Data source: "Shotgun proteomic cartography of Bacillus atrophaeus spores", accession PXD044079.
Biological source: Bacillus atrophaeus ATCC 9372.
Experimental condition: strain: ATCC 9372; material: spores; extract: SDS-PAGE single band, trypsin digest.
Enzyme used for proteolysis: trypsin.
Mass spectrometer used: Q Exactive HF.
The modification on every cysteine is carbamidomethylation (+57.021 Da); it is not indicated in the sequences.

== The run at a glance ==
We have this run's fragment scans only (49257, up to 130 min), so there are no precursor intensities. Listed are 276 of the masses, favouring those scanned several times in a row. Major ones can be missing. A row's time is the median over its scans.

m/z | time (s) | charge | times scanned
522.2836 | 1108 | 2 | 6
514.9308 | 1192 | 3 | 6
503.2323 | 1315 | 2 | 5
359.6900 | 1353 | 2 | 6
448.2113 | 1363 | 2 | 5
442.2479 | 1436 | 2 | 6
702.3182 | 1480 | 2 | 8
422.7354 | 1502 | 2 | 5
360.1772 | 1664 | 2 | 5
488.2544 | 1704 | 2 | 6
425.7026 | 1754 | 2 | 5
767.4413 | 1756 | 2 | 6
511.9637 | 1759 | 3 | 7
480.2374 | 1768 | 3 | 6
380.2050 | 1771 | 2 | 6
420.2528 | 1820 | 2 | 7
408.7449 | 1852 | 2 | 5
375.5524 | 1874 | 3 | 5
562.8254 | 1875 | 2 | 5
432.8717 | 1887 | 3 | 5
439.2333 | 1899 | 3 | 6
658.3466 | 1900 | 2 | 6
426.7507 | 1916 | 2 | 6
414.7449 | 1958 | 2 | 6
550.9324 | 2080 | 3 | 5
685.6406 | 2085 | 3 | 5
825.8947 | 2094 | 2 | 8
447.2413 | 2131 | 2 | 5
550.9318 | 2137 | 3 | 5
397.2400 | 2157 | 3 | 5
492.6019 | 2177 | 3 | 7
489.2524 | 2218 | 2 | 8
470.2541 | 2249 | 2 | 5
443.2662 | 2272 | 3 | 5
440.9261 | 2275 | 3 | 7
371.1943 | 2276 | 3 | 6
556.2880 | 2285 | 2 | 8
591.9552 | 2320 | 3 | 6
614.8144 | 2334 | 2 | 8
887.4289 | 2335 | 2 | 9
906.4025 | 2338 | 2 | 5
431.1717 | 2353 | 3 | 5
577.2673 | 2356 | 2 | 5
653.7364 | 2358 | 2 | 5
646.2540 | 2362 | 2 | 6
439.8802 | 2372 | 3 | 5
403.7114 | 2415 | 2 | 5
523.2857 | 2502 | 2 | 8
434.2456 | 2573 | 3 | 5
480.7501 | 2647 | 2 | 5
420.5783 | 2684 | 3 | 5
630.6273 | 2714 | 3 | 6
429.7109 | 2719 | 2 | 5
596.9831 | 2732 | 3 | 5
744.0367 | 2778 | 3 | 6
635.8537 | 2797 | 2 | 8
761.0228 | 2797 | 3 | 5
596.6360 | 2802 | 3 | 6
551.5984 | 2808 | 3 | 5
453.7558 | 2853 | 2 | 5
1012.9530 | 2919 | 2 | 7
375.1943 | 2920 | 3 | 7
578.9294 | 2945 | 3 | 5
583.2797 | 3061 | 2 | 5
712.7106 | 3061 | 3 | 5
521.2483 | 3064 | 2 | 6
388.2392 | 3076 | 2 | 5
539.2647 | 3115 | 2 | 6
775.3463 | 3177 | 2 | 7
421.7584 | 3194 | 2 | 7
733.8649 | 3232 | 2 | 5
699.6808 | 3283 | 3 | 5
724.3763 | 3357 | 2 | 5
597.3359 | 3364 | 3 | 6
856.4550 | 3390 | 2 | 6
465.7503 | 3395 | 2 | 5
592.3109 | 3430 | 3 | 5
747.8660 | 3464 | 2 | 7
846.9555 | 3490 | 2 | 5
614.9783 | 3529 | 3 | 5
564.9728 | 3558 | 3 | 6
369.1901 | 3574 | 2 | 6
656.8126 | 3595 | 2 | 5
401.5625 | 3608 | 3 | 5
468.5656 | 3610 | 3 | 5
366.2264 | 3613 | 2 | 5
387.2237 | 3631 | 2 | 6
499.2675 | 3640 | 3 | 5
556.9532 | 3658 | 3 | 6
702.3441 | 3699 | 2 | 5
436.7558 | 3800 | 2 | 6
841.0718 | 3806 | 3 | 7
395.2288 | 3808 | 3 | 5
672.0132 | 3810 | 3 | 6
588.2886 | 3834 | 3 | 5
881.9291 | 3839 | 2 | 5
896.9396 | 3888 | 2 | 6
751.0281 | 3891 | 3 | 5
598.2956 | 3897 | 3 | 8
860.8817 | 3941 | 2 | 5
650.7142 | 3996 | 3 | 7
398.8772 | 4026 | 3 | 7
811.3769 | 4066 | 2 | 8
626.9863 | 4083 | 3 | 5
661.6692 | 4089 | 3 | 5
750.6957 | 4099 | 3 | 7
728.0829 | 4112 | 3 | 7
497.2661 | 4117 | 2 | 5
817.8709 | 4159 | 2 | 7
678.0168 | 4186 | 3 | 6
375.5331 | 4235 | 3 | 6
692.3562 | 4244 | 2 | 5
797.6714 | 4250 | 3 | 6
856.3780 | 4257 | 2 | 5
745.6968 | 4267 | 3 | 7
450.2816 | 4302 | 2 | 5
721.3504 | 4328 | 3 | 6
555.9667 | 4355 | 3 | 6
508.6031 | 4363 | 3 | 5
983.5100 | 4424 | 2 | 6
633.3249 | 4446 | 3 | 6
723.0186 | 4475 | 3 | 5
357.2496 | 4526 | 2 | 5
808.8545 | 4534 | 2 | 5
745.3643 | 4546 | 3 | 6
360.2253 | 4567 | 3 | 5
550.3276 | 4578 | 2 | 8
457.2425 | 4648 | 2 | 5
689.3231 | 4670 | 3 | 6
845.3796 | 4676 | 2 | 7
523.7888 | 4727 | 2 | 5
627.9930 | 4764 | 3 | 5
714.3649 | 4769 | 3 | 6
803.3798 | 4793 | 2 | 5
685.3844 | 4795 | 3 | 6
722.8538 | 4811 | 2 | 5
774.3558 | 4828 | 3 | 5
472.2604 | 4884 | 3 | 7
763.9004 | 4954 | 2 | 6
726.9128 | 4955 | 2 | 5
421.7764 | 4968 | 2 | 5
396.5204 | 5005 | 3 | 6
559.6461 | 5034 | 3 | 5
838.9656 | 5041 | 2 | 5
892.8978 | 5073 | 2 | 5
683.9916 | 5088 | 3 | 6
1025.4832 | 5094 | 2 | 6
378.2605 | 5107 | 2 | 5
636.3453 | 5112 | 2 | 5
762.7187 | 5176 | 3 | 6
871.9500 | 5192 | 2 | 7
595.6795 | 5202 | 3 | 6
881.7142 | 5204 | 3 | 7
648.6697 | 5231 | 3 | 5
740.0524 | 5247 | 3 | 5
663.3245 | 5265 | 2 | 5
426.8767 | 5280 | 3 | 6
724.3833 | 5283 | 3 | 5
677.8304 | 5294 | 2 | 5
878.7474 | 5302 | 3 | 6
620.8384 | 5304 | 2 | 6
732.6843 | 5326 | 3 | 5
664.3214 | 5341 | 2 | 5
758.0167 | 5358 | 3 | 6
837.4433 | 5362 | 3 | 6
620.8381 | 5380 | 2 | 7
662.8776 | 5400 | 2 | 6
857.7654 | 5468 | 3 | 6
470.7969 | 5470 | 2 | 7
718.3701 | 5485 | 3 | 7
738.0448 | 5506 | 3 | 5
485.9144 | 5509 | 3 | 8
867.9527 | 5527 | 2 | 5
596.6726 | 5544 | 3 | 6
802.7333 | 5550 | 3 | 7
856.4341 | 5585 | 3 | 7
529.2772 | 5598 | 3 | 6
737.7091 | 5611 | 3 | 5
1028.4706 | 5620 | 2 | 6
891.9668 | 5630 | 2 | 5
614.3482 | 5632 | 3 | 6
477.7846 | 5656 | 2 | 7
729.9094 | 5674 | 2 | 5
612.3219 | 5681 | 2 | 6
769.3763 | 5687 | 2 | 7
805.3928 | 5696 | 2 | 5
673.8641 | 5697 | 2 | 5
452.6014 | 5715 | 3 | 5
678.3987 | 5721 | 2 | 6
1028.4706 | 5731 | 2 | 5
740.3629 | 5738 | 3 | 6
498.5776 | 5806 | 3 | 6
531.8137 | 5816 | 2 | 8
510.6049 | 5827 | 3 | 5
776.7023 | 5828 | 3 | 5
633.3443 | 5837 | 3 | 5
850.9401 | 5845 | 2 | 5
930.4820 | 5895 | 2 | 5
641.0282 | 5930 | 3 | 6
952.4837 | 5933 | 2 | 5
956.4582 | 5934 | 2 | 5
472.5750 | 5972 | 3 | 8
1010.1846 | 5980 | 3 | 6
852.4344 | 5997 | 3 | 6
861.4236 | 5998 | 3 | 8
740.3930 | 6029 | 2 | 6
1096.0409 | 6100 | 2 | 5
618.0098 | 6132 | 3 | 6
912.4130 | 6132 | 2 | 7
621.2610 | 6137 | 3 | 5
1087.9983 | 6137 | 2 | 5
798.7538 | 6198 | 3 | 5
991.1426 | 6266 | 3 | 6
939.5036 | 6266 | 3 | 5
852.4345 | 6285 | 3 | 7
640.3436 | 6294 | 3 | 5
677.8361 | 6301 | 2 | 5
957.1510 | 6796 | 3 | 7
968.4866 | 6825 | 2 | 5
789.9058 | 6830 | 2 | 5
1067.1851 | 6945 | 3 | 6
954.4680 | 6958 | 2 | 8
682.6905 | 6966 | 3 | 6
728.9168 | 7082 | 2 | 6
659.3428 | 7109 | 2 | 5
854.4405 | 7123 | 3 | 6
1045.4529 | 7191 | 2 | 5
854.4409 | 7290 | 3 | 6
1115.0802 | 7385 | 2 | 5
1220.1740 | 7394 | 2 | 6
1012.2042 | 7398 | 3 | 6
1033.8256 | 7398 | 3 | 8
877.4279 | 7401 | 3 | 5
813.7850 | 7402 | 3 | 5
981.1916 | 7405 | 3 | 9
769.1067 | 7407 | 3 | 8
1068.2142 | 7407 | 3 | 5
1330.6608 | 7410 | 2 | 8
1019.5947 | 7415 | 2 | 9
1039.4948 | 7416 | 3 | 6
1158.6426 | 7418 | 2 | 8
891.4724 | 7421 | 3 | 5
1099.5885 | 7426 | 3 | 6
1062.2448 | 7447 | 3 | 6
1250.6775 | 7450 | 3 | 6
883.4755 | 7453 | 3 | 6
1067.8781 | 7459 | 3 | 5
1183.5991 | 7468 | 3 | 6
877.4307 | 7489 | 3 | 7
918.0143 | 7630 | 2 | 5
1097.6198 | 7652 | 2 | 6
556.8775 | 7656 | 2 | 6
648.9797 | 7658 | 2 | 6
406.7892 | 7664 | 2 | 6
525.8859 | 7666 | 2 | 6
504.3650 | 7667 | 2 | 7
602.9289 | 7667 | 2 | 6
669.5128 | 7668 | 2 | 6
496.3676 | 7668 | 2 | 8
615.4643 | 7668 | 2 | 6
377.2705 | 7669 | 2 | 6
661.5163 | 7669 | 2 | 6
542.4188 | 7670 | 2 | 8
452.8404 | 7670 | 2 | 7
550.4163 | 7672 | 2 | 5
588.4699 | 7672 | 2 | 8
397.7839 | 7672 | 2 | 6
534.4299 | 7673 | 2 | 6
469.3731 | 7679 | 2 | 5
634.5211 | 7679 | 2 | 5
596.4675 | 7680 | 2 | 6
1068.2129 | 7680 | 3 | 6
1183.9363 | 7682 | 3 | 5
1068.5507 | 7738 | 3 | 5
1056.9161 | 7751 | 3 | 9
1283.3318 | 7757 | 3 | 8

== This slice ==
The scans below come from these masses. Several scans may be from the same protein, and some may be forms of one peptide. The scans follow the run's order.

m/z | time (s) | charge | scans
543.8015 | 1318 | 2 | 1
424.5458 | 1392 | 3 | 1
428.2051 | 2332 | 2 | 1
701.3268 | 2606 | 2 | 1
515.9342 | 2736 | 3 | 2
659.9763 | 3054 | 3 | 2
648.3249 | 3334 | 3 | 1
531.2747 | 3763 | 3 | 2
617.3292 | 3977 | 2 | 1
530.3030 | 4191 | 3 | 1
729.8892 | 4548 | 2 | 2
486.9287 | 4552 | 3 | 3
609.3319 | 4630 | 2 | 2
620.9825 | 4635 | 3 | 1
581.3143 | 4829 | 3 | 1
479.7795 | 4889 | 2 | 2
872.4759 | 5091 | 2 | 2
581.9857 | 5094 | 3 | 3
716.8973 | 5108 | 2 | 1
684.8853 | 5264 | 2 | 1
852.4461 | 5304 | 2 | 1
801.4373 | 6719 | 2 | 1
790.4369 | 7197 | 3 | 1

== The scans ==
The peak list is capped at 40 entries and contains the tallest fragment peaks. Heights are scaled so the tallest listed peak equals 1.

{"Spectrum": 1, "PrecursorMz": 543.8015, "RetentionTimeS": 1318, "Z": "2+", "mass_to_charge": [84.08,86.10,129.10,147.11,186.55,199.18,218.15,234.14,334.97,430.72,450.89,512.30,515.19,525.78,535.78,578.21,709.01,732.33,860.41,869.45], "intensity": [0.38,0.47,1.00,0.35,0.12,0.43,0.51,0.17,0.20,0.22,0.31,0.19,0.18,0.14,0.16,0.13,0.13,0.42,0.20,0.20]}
Likeliest peptide: LIKHDFDAK - almost certain
Protein: Fructose-1,6-bisphosphatase class 3 (fbp, A0ABN3ZEW6)
Matched peaks: imm K-NH3 = 84.08, imm L/I = 86.10, y1-H2O = 129.10, y1 = 147.11, a2 = 199.18, y2 = 218.15, y7 2+ = 430.72, internal HDFD = 515.19, y6 = 732.33, b7 = 869.45

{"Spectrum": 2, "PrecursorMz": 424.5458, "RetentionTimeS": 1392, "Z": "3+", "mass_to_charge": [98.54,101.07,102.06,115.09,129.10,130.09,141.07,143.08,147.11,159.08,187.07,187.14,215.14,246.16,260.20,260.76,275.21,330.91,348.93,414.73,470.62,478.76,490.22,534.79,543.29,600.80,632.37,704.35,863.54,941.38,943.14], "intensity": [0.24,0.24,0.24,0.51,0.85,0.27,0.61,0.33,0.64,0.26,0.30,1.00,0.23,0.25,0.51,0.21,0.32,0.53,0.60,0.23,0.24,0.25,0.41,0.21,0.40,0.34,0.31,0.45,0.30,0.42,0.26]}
Likeliest peptide: ADENRPEAEIK - almost certain
Protein: Fructose-1,6-bisphosphatase class 3 (fbp, A0ABN3ZEW6)
Matched peaks: imm E = 102.06, y1-H2O = 129.10, y1-NH3 = 130.09, y1 = 147.11, a2 = 159.08, b2 = 187.07, y2 = 260.20, y8 2+ = 478.76, y9 2+ = 543.29, y10 2+ = 600.80

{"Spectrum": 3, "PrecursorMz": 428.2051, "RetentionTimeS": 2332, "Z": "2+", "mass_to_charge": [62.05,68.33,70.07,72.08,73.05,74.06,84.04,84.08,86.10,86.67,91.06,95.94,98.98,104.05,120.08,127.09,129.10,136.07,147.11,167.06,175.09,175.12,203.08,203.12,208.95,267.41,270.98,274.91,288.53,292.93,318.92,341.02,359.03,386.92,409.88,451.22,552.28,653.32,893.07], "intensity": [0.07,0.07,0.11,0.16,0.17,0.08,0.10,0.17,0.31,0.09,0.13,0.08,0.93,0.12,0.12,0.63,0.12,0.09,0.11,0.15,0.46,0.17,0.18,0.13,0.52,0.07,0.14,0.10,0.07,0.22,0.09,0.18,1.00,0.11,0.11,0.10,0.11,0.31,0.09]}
Likeliest peptide: AMTTFER - almost certain
Protein: Fructose-1,6-bisphosphatase class 3 (fbp, A0ABN3ZEW6)
Matched peaks: imm T = 74.06, imm E-H2O = 84.04, imm M = 104.05, imm F = 120.08, a2 = 175.09, y1 = 175.12, b2 = 203.08, y3 = 451.22, y4 = 552.28, y5 = 653.32

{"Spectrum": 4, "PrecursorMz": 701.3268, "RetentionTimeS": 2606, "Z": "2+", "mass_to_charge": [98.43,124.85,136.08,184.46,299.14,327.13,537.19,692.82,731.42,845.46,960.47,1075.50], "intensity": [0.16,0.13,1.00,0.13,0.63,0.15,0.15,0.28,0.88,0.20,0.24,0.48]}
Likeliest peptide: YYDDNPSFRPK - highly likely
Protein: Fructose-1,6-bisphosphatase class 3 (fbp, A0ABN3ZEW6)
Matched peaks: imm Y = 136.08, a2 = 299.14, b2 = 327.13, precursor-NH3 2+ = 692.82, y6 = 731.42, y7 = 845.46, y9 = 1075.50

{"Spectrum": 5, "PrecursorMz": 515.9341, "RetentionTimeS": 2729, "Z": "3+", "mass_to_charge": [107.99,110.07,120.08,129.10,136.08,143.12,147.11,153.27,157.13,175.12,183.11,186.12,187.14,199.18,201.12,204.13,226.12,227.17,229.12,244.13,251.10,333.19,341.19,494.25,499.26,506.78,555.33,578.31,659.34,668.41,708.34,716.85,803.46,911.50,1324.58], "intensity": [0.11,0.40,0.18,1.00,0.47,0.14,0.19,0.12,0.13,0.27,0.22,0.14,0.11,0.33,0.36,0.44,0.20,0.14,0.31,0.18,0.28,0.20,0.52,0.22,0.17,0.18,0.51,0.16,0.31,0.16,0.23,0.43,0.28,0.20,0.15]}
Likeliest peptide: IDYDKNEITLHGK - almost certain
Protein: Fructose-1,6-bisphosphatase class 3 (fbp, A0ABN3ZEW6)
Matched peaks: imm H = 110.07, y1-H2O = 129.10, imm Y = 136.08, y1 = 147.11, y2-H2O = 186.12, a2 = 201.12, y2 = 204.13, b2 = 229.12, internal DK = 244.13, y3 = 341.19, y5 = 555.33, y11 2+ = 659.34, y6 = 668.41, y12-NH3 2+ = 708.34, y12 2+ = 716.85, y8 = 911.50

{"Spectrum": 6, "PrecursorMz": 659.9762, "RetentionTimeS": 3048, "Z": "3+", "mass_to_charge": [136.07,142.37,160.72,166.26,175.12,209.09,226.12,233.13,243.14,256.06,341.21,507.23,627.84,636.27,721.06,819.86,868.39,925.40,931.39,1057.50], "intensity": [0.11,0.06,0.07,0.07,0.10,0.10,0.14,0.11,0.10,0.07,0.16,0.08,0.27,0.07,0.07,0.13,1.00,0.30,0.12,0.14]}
Likeliest peptide: KNPYYYLREDEATCR - highly likely
Protein: Fructose-1,6-bisphosphatase class 3 (fbp, A0ABN3ZEW6)
Matched peaks: imm Y = 136.07, y1 = 175.12, b2-NH3 = 226.12, b2 = 243.14, y4 = 507.23, y5 = 636.27, y12 2+ = 819.86, y13 2+ = 868.39, y14 2+ = 925.40

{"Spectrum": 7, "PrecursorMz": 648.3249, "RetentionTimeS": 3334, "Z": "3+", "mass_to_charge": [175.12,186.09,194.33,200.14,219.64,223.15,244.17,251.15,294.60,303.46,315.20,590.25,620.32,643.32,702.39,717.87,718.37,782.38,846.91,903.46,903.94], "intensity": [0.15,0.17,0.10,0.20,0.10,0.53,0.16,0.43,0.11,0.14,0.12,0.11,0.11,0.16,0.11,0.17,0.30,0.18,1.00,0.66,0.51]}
Likeliest peptide: HIEELRNEGYEVEAVR - highly likely
Protein: Bifunctional ligase/repressor BirA (birA, A0ABN3Z9T0)
Matched peaks: y1 = 175.12, a2 = 223.15, b2 = 251.15, y6 = 702.39, y12 2+ = 717.87, y13 2+ = 782.38, y14 2+ = 846.91, y15 2+ = 903.46

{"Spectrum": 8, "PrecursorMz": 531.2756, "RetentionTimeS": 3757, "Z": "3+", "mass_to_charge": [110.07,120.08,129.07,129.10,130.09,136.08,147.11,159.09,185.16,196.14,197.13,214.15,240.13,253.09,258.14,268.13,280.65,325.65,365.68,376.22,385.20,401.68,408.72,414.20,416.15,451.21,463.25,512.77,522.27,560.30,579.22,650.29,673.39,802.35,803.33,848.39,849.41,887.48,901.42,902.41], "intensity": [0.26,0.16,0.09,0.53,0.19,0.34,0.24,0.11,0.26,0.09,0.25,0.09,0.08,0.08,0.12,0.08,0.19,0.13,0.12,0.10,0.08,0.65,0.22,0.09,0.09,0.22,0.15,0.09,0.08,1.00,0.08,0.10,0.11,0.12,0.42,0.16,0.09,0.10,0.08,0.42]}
Likeliest peptide: QLYYHDVLPSTQK - almost certain
Protein: Bifunctional ligase/repressor BirA (birA, A0ABN3Z9T0)
Matched peaks: imm H = 110.07, y1-H2O = 129.10, y1-NH3 = 130.09, imm Y = 136.08, y1 = 147.11, a2 = 214.15, internal HD = 253.09, y2-NH3 = 258.14, y5 2+ = 280.65, y3 = 376.22, b6-H2O 2+ = 401.68, internal PSTQ = 414.20, internal YHD = 416.15, b7-H2O 2+ = 451.21, y4 = 463.25, y9 2+ = 512.77, y5 = 560.30, internal YYHD = 579.22, y6 = 673.39, b6-H2O = 802.35, b6-NH3 = 803.33, y8 = 887.48, b7-H2O = 901.42, b7-NH3 = 902.41

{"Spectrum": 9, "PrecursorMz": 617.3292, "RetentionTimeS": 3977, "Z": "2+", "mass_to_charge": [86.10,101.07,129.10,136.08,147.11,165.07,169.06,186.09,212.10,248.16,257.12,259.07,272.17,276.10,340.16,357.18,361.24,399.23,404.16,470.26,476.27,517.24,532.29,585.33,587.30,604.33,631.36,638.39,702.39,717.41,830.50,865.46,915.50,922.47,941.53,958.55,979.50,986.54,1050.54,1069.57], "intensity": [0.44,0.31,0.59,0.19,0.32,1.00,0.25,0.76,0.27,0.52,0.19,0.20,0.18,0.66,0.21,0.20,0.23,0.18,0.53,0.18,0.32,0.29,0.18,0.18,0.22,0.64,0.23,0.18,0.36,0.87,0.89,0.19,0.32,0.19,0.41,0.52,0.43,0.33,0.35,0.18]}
Likeliest peptide: M[+15.9949]QQLIQDITK - almost certain
Protein: Large ribosomal subunit protein bL19 (rplS, A0ABM5LW99)
Matched peaks: imm L/I = 86.10, imm Q = 101.07, y1-H2O = 129.10, y1 = 147.11, b2-CH4SO = 212.10, y2 = 248.16, internal QQ = 257.12, b2-NH3 = 259.07, b2 = 276.10, b3-CH4SO = 340.16, internal IQD = 357.18, y3 = 361.24, b3 = 404.16, internal LIQD = 470.26, y4 = 476.27, b4 = 517.24, precursor-CH4SO 2+ = 585.33, y5-NH3 = 587.30, y5 = 604.33, y6 = 717.41, y7 = 830.50, y8-NH3 = 941.53, y8 = 958.55

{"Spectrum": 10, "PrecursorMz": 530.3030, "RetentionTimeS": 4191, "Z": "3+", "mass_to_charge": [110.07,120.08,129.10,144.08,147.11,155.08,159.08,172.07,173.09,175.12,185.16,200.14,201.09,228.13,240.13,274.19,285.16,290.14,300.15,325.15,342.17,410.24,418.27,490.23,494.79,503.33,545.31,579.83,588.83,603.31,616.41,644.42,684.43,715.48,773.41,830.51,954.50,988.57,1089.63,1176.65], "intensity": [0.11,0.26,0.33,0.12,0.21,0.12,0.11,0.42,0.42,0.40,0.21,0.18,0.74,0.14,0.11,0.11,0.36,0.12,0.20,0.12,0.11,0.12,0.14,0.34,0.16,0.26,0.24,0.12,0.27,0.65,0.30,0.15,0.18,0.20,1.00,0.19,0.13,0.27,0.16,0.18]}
Likeliest peptide: AEVLSTGTDVLTVKR - almost certain
Protein: Fructose-1,6-bisphosphatase class 3 (fbp, A0ABN3ZEW6)
Matched peaks: internal TG = 159.08, a2 = 173.09, y1 = 175.12, b2 = 201.09, b3 = 300.15, y9 2+ = 494.79, y4 = 503.33, y10 2+ = 545.31, y11-H2O 2+ = 579.83, y11 2+ = 588.83, y5 = 616.41, y6 = 715.48, y7 = 830.51, y9 = 988.57, y10 = 1089.63, y11 = 1176.65
Likely interfering peptide: NGLGLIAEDR (2+), giving b2 = 172.07, b3 = 285.16, y2 = 290.14, b4 = 342.17, y4 = 490.23, y5 = 603.31

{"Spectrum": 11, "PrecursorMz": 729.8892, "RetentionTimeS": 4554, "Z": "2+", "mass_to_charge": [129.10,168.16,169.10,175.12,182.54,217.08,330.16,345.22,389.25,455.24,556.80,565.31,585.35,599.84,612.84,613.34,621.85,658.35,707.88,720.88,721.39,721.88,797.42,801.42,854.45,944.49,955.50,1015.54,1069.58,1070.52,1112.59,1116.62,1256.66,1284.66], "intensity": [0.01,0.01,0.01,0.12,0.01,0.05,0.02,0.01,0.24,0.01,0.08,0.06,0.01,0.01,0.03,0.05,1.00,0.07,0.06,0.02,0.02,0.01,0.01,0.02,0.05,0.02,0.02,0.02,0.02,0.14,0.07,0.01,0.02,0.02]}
Likeliest peptide: TDLPAFRPGDTLR - almost certain
Protein: Large ribosomal subunit protein bL19 (rplS, A0ABM5LW99)
Matched peaks: internal PA = 169.10, y1 = 175.12, b2 = 217.08, b3 = 330.16, y3 = 389.25, y10-NH3 2+ = 556.80, y10 2+ = 565.31, y11-H2O 2+ = 612.84, y11-NH3 2+ = 613.34, y11 2+ = 621.85, y6 = 658.35, precursor-H2O 2+ = 720.88, precursor-H2O 2+ 13C = 721.39, b7 = 801.42, y8-NH3 = 944.49, b9 = 955.50, y9-NH3 = 1015.54, b10 = 1070.52, y10-NH3 = 1112.59, a12 = 1256.66, b12 = 1284.66

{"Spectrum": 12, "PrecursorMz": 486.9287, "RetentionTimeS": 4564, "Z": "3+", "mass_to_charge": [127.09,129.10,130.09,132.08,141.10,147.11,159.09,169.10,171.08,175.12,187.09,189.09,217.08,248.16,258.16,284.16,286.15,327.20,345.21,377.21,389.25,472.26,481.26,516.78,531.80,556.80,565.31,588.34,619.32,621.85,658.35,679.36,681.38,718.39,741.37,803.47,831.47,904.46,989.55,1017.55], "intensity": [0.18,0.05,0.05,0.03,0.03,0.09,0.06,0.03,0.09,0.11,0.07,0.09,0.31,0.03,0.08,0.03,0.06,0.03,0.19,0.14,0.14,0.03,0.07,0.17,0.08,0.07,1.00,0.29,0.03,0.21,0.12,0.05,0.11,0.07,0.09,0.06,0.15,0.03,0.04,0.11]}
The same neutral mass as scan 11, in a different charge state and at about the same time. The peaks in common include scan 11's b2, y1, y3, y6, y10 2+ and y11 2+.
Likeliest peptide: TDLPAFRPGDTLR - almost certain
Protein: Large ribosomal subunit protein bL19 (rplS, A0ABM5LW99)
Matched peaks: internal PA-CO = 141.10, internal PA = 169.10, y1 = 175.12, a2 = 189.09, b2 = 217.08, y10 3+ = 377.21, y3 = 389.25, internal PAFR = 472.26, y8 2+ = 481.26, y9 2+ = 516.78, y10-NH3 2+ = 556.80, y10 2+ = 565.31, y11 2+ = 621.85, y6 = 658.35, y12 2+ = 679.36

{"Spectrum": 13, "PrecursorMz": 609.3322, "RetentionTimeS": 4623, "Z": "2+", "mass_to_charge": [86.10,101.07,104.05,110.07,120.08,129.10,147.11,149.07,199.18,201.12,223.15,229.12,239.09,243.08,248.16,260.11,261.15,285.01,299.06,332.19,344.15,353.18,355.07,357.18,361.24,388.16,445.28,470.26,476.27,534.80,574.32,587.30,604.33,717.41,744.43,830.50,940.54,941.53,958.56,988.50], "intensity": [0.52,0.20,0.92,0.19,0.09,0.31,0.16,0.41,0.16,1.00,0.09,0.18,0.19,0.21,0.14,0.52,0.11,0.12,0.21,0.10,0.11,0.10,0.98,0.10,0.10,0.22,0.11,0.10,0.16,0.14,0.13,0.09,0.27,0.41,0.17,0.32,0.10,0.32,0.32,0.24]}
Against scan 9, this peptide measures about 15.99 Da lighter. Recurring here: scan 9's y1, y2, y3, y4, y5, y6, y7 and y8. Moved by the same mass: scan 9's b2 to 260.11, b3 to 388.16.
Likeliest peptide: MQQLIQDITK - almost certain
Protein: Large ribosomal subunit protein bL19 (rplS, A0ABM5LW99)
Matched peaks: imm L/I = 86.10, imm Q = 101.07, imm M = 104.05, y1-H2O = 129.10, y1 = 147.11, internal DI-CO = 201.12, internal DI = 229.12, b2-NH3 = 243.08, y2 = 248.16, b2 = 260.11, internal IQD = 357.18, y3 = 361.24, b3 = 388.16, internal LIQD = 470.26, y4 = 476.27, y9-H2O 2+ = 534.80, y5-NH3 = 587.30, y5 = 604.33, y6 = 717.41, y7 = 830.50, y8-H2O = 940.54, y8-NH3 = 941.53, y8 = 958.56

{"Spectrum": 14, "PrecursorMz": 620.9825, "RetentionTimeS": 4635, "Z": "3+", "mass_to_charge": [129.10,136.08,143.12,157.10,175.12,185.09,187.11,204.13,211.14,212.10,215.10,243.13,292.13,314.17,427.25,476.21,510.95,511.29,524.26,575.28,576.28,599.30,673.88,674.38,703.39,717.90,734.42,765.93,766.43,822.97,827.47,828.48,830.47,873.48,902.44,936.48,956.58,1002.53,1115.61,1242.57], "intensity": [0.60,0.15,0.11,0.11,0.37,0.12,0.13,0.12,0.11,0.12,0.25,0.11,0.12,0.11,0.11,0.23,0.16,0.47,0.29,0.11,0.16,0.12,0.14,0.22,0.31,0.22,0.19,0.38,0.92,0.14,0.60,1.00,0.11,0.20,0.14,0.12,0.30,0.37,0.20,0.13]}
Likeliest peptide: not identified

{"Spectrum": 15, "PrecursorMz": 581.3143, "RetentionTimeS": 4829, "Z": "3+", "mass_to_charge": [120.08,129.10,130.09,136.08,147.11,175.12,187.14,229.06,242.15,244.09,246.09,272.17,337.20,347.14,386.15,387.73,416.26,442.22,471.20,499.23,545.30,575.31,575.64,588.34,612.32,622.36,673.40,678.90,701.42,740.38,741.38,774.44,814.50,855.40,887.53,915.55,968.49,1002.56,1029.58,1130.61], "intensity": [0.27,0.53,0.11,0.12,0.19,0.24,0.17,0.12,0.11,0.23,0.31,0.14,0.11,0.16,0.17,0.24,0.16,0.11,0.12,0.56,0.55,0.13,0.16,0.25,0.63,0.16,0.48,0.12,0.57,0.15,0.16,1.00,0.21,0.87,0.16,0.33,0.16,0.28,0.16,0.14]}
Likeliest peptide: unidentified

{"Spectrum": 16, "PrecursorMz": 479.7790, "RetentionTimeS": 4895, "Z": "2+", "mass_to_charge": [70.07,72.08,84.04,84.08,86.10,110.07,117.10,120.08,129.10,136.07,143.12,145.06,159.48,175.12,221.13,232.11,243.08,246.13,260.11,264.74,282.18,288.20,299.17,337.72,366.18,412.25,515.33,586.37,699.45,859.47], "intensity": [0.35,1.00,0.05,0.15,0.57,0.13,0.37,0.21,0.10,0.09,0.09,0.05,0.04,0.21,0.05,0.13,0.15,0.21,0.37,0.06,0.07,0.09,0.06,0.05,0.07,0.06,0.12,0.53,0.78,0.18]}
Likeliest peptide: VCLANIIR - almost certain
Protein: Fructose-1,6-bisphosphatase class 3 (fbp, A0ABN3ZEW6)
Matched peaks: imm V = 72.08, imm L/I = 86.10, y1 = 175.12, a2 = 232.11, b2 = 260.11, y2 = 288.20, internal LAN = 299.17, internal LANI = 412.25, y4 = 515.33, y5 = 586.37, y6 = 699.45, y7 = 859.47

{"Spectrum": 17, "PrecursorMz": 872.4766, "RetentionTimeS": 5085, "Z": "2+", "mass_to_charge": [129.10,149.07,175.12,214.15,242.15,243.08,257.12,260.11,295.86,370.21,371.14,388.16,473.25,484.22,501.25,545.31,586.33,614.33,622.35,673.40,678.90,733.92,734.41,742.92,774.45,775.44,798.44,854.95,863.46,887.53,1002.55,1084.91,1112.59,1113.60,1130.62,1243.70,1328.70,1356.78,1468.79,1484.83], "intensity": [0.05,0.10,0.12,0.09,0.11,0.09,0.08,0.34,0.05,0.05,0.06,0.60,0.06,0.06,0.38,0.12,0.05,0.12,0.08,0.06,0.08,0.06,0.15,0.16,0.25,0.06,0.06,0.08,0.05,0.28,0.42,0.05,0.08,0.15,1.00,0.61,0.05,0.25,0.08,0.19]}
Relative to scan 13, this peptide measures about 526.29 Da heavier. Shared peaks include scan 13's b2 and b3. Shifted by that mass: that scan's y1 to 673.40 (y5 here), y2 to 774.45 (y6 here), y3 to 887.53 (y7 here), y4 to 1002.55 (y8 here), y5 to 1130.62 (y9 here).
Likeliest peptide: MQQLIQDITKEQLR - almost certain
Protein: Large ribosomal subunit protein bL19 (rplS, A0ABM5LW99)
Matched peaks: y1 = 175.12, internal QL-CO = 214.15, internal QL = 242.15, b2-NH3 = 243.08, internal QQ = 257.12, b2 = 260.11, b3-NH3 = 371.14, b3 = 388.16, a4 = 473.25, b4-NH3 = 484.22, b4 = 501.25, y4 = 545.31, b5 = 614.33, y10 2+ = 622.35, y5 = 673.40, y11 2+ = 678.90, y12-H2O 2+ = 733.92, y12-NH3 2+ = 734.41, y12 2+ = 742.92, y6 = 774.45, y13-NH3 2+ = 798.44, precursor-H2O 2+ = 863.46, y7 = 887.53, y8 = 1002.55, y9-H2O = 1112.59, y9-NH3 = 1113.60, y9 = 1130.62, y10 = 1243.70, b11 = 1328.70, y11 = 1356.78, y12 = 1484.83

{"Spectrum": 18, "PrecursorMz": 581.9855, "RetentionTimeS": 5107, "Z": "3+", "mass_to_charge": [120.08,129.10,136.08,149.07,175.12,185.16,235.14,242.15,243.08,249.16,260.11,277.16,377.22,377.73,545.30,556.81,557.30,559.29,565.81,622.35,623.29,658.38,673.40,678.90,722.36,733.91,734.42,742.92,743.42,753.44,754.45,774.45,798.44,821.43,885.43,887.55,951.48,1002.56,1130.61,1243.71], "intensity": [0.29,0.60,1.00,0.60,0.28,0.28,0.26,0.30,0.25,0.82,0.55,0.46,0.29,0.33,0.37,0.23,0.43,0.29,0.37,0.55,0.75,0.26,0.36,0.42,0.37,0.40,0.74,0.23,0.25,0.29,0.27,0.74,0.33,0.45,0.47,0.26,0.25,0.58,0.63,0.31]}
The same neutral mass as scan 17, in a different charge state and at about the same time. The peaks in common include that scan's y5, y6, y8, y9, y10, y10 2+, y11 2+ and y12 2+.
Likeliest peptide: MQQLIQDITKEQLR - almost certain
Protein: Large ribosomal subunit protein bL19 (rplS, A0ABM5LW99)
Matched peaks: y1 = 175.12, internal QL = 242.15, b2-NH3 = 243.08, b2 = 260.11, y4 = 545.30, y9-H2O 2+ = 556.81, y9-NH3 2+ = 557.30, y9 2+ = 565.81, y10 2+ = 622.35, y5 = 673.40, y11 2+ = 678.90, y12-H2O 2+ = 733.91, y12-NH3 2+ = 734.42, y12 2+ = 742.92, y12 2+ 13C = 743.42, y6 = 774.45, y13-NH3 2+ = 798.44, y8 = 1002.56, y9 = 1130.61, y10 = 1243.71

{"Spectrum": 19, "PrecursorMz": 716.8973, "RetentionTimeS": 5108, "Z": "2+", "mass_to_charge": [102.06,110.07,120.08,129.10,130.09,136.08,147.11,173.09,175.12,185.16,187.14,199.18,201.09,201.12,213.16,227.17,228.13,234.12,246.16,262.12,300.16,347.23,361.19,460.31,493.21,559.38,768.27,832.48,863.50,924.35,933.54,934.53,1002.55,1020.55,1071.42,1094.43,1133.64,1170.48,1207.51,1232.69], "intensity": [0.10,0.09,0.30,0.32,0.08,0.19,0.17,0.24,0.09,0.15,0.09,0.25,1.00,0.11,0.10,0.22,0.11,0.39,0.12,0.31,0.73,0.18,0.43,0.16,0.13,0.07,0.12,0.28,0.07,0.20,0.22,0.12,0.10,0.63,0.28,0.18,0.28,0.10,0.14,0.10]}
Compared with scan 10, the neutral mass is about 156.11 Da lighter. Shared peaks include that scan's b2 and b3. Shifted by that mass: that scan's y4 to 347.23 (y3 here), y5 to 460.31 (y4 here), y6 to 559.38 (y5 here), y9 to 832.48 (y8 here), y11 to 1020.55 (y10 here).
Likeliest peptide: AEVLSTGTDVLTVK - almost certain
Protein: Fructose-1,6-bisphosphatase class 3 (fbp, A0ABN3ZEW6)
Matched peaks: imm E = 102.06, y1-H2O = 129.10, y1-NH3 = 130.09, y1 = 147.11, a2 = 173.09, internal VL-CO = 185.16, b2 = 201.09, internal LS = 201.12, internal VL = 213.16, b3 = 300.16, y3 = 347.23, y4 = 460.31, y5 = 559.38, y8 = 832.48, y10-H2O = 1002.55, y10 = 1020.55, y11 = 1133.64, y12 = 1232.69
Likely interfering peptide: NFVFGVCDCEGK (2+), giving b2 = 262.12, y4 = 493.21, y6 = 768.27, y8 = 924.35, y9 = 1071.42, y10 = 1170.48

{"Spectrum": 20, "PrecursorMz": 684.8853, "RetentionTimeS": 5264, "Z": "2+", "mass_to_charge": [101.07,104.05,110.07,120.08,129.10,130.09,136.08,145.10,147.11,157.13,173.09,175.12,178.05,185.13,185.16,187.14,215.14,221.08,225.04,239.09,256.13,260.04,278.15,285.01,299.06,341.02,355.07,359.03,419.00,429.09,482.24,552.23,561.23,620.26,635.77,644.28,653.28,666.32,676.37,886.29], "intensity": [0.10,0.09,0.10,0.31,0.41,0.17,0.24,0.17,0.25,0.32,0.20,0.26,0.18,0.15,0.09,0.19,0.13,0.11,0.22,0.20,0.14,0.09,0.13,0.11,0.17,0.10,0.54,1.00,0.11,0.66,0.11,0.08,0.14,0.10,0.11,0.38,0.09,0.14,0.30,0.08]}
Likeliest peptide: unassigned

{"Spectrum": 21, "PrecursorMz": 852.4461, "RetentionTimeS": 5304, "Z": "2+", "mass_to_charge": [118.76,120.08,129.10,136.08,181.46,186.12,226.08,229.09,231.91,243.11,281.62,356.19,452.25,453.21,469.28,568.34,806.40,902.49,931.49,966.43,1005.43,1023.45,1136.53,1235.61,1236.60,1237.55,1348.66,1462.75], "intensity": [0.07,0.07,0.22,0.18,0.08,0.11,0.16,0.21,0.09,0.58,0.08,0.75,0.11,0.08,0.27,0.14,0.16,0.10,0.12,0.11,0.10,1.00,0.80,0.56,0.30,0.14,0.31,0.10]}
Likeliest peptide: NQLLVLGCSTSEVAGR - highly likely
Protein: UPF0340 protein BATR1942_16415 (BATR1942_16415, A0ABM5M263)
Matched peaks: b2-NH3 = 226.08, b2 = 243.11, b3 = 356.19, b4-NH3 = 452.25, b4 = 469.28, b5 = 568.34, y8 = 806.40, y9 = 966.43, y10-H2O = 1005.43, y10 = 1023.45, y11 = 1136.53

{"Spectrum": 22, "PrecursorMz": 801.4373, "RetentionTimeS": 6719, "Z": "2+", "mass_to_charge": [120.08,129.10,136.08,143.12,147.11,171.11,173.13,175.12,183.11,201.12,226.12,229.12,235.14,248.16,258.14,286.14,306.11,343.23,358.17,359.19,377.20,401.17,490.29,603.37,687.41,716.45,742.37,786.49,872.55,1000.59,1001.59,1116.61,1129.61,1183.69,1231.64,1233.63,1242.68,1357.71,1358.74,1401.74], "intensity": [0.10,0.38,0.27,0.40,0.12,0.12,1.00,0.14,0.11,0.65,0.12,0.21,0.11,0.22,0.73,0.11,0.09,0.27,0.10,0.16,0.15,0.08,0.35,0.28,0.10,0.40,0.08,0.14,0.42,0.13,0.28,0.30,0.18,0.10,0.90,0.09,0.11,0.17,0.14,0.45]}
Likeliest peptide: SLGIDDEGVLLLETK - almost certain
Protein: Bifunctional ligase/repressor BirA (birA, A0ABN3Z9T0)
Matched peaks: y1-H2O = 129.10, internal LG-CO = 143.12, y1 = 147.11, internal LG = 171.11, a2 = 173.13, b2-H2O = 183.11, b2 = 201.12, internal ID = 229.12, y2 = 248.16, b3 = 258.14, internal GID = 286.14, y3-H2O = 359.19, y3 = 377.20, internal GIDD = 401.17, y4 = 490.29, y5 = 603.37, y6 = 716.45, y8 = 872.55, y9 = 1001.59, y10 = 1116.61, y11 = 1231.64, y13 = 1401.74

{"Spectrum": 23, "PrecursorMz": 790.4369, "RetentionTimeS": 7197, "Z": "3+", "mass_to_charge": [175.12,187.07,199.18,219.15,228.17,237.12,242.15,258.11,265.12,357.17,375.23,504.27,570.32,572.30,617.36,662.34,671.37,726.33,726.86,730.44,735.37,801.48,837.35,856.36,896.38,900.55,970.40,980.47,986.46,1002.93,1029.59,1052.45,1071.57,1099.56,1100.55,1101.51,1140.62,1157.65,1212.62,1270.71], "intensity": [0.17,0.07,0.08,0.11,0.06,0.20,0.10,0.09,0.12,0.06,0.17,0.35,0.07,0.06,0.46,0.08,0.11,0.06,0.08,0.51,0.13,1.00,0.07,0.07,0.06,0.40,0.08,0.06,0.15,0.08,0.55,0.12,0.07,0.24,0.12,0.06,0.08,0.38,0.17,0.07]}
Likeliest peptide: VKETNVGEELLQEVAILESLR - almost certain
Protein: Fructose-1,6-bisphosphatase class 3 (fbp, A0ABN3ZEW6)
Matched peaks: y1 = 175.12, internal GE = 187.07, b2 = 228.17, internal LQ = 242.15, internal QE = 258.11, internal QEV = 357.17, y3 = 375.23, y4 = 504.27, y10-H2O 2+ = 570.32, b5 = 572.30, y5 = 617.36, b12-NH3 2+ = 662.34, b6 = 671.37, b13-NH3 2+ = 726.86, y6 = 730.44, b13 2+ = 735.37, y7 = 801.48, y8 = 900.55, y9 = 1029.59, y19 2+ = 1071.57, b10 = 1099.56, y10-NH3 = 1140.62, y10 = 1157.65, b11 = 1212.62

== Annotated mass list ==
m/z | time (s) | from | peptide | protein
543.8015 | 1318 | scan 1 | LIKHDFDAK | fbp
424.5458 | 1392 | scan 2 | ADENRPEAEIK | fbp
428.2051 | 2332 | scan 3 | AMTTFER | fbp
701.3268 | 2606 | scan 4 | YYDDNPSFRPK | fbp
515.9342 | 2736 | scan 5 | IDYDKNEITLHGK | fbp
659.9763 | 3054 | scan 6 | KNPYYYLREDEATCR | fbp
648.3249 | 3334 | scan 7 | HIEELRNEGYEVEAVR | birA
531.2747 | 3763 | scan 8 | QLYYHDVLPSTQK | birA
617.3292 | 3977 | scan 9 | M[+15.9949]QQLIQDITK | rplS
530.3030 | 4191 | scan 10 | AEVLSTGTDVLTVKR | fbp
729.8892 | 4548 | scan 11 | TDLPAFRPGDTLR | rplS
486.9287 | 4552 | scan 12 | TDLPAFRPGDTLR | rplS
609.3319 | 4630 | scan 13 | MQQLIQDITK | rplS
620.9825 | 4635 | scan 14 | not assigned | -
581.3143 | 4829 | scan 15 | not assigned | -
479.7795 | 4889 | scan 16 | VCLANIIR | fbp
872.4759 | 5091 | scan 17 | MQQLIQDITKEQLR | rplS
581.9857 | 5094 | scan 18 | MQQLIQDITKEQLR | rplS
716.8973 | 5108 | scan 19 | AEVLSTGTDVLTVK | fbp
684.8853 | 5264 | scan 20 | not assigned | -
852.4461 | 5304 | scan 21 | NQLLVLGCSTSEVAGR | UPF0340 protein BATR1942_16415 (A0ABM5M263)
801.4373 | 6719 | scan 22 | SLGIDDEGVLLLETK | birA
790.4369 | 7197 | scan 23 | VKETNVGEELLQEVAILESLR | fbp

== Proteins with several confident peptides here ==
- Scans 1, 2, 3, 4, 5, 6, 10, 16, 19 and 23: 10 peptides of Fructose-1,6-bisphosphatase class 3 (fbp, A0ABN3ZEW6). These scans cover residues 94-102, 239-246, 275-296, 334-346, 479-485, 498-512, 590-604 and 615-635 of its 641 residues.
- Scans 7, 8 and 22: 3 peptides of Bifunctional ligase/repressor BirA (birA, A0ABN3Z9T0). These scans cover residues 40-55, 85-97 and 297-311 of its 327 residues.
- Scans 9, 11, 12, 13, 17 and 18: 3 peptides of Large ribosomal subunit protein bL19 (rplS, A0ABM5LW99). These scans cover residues 1-27 of its 115 residues.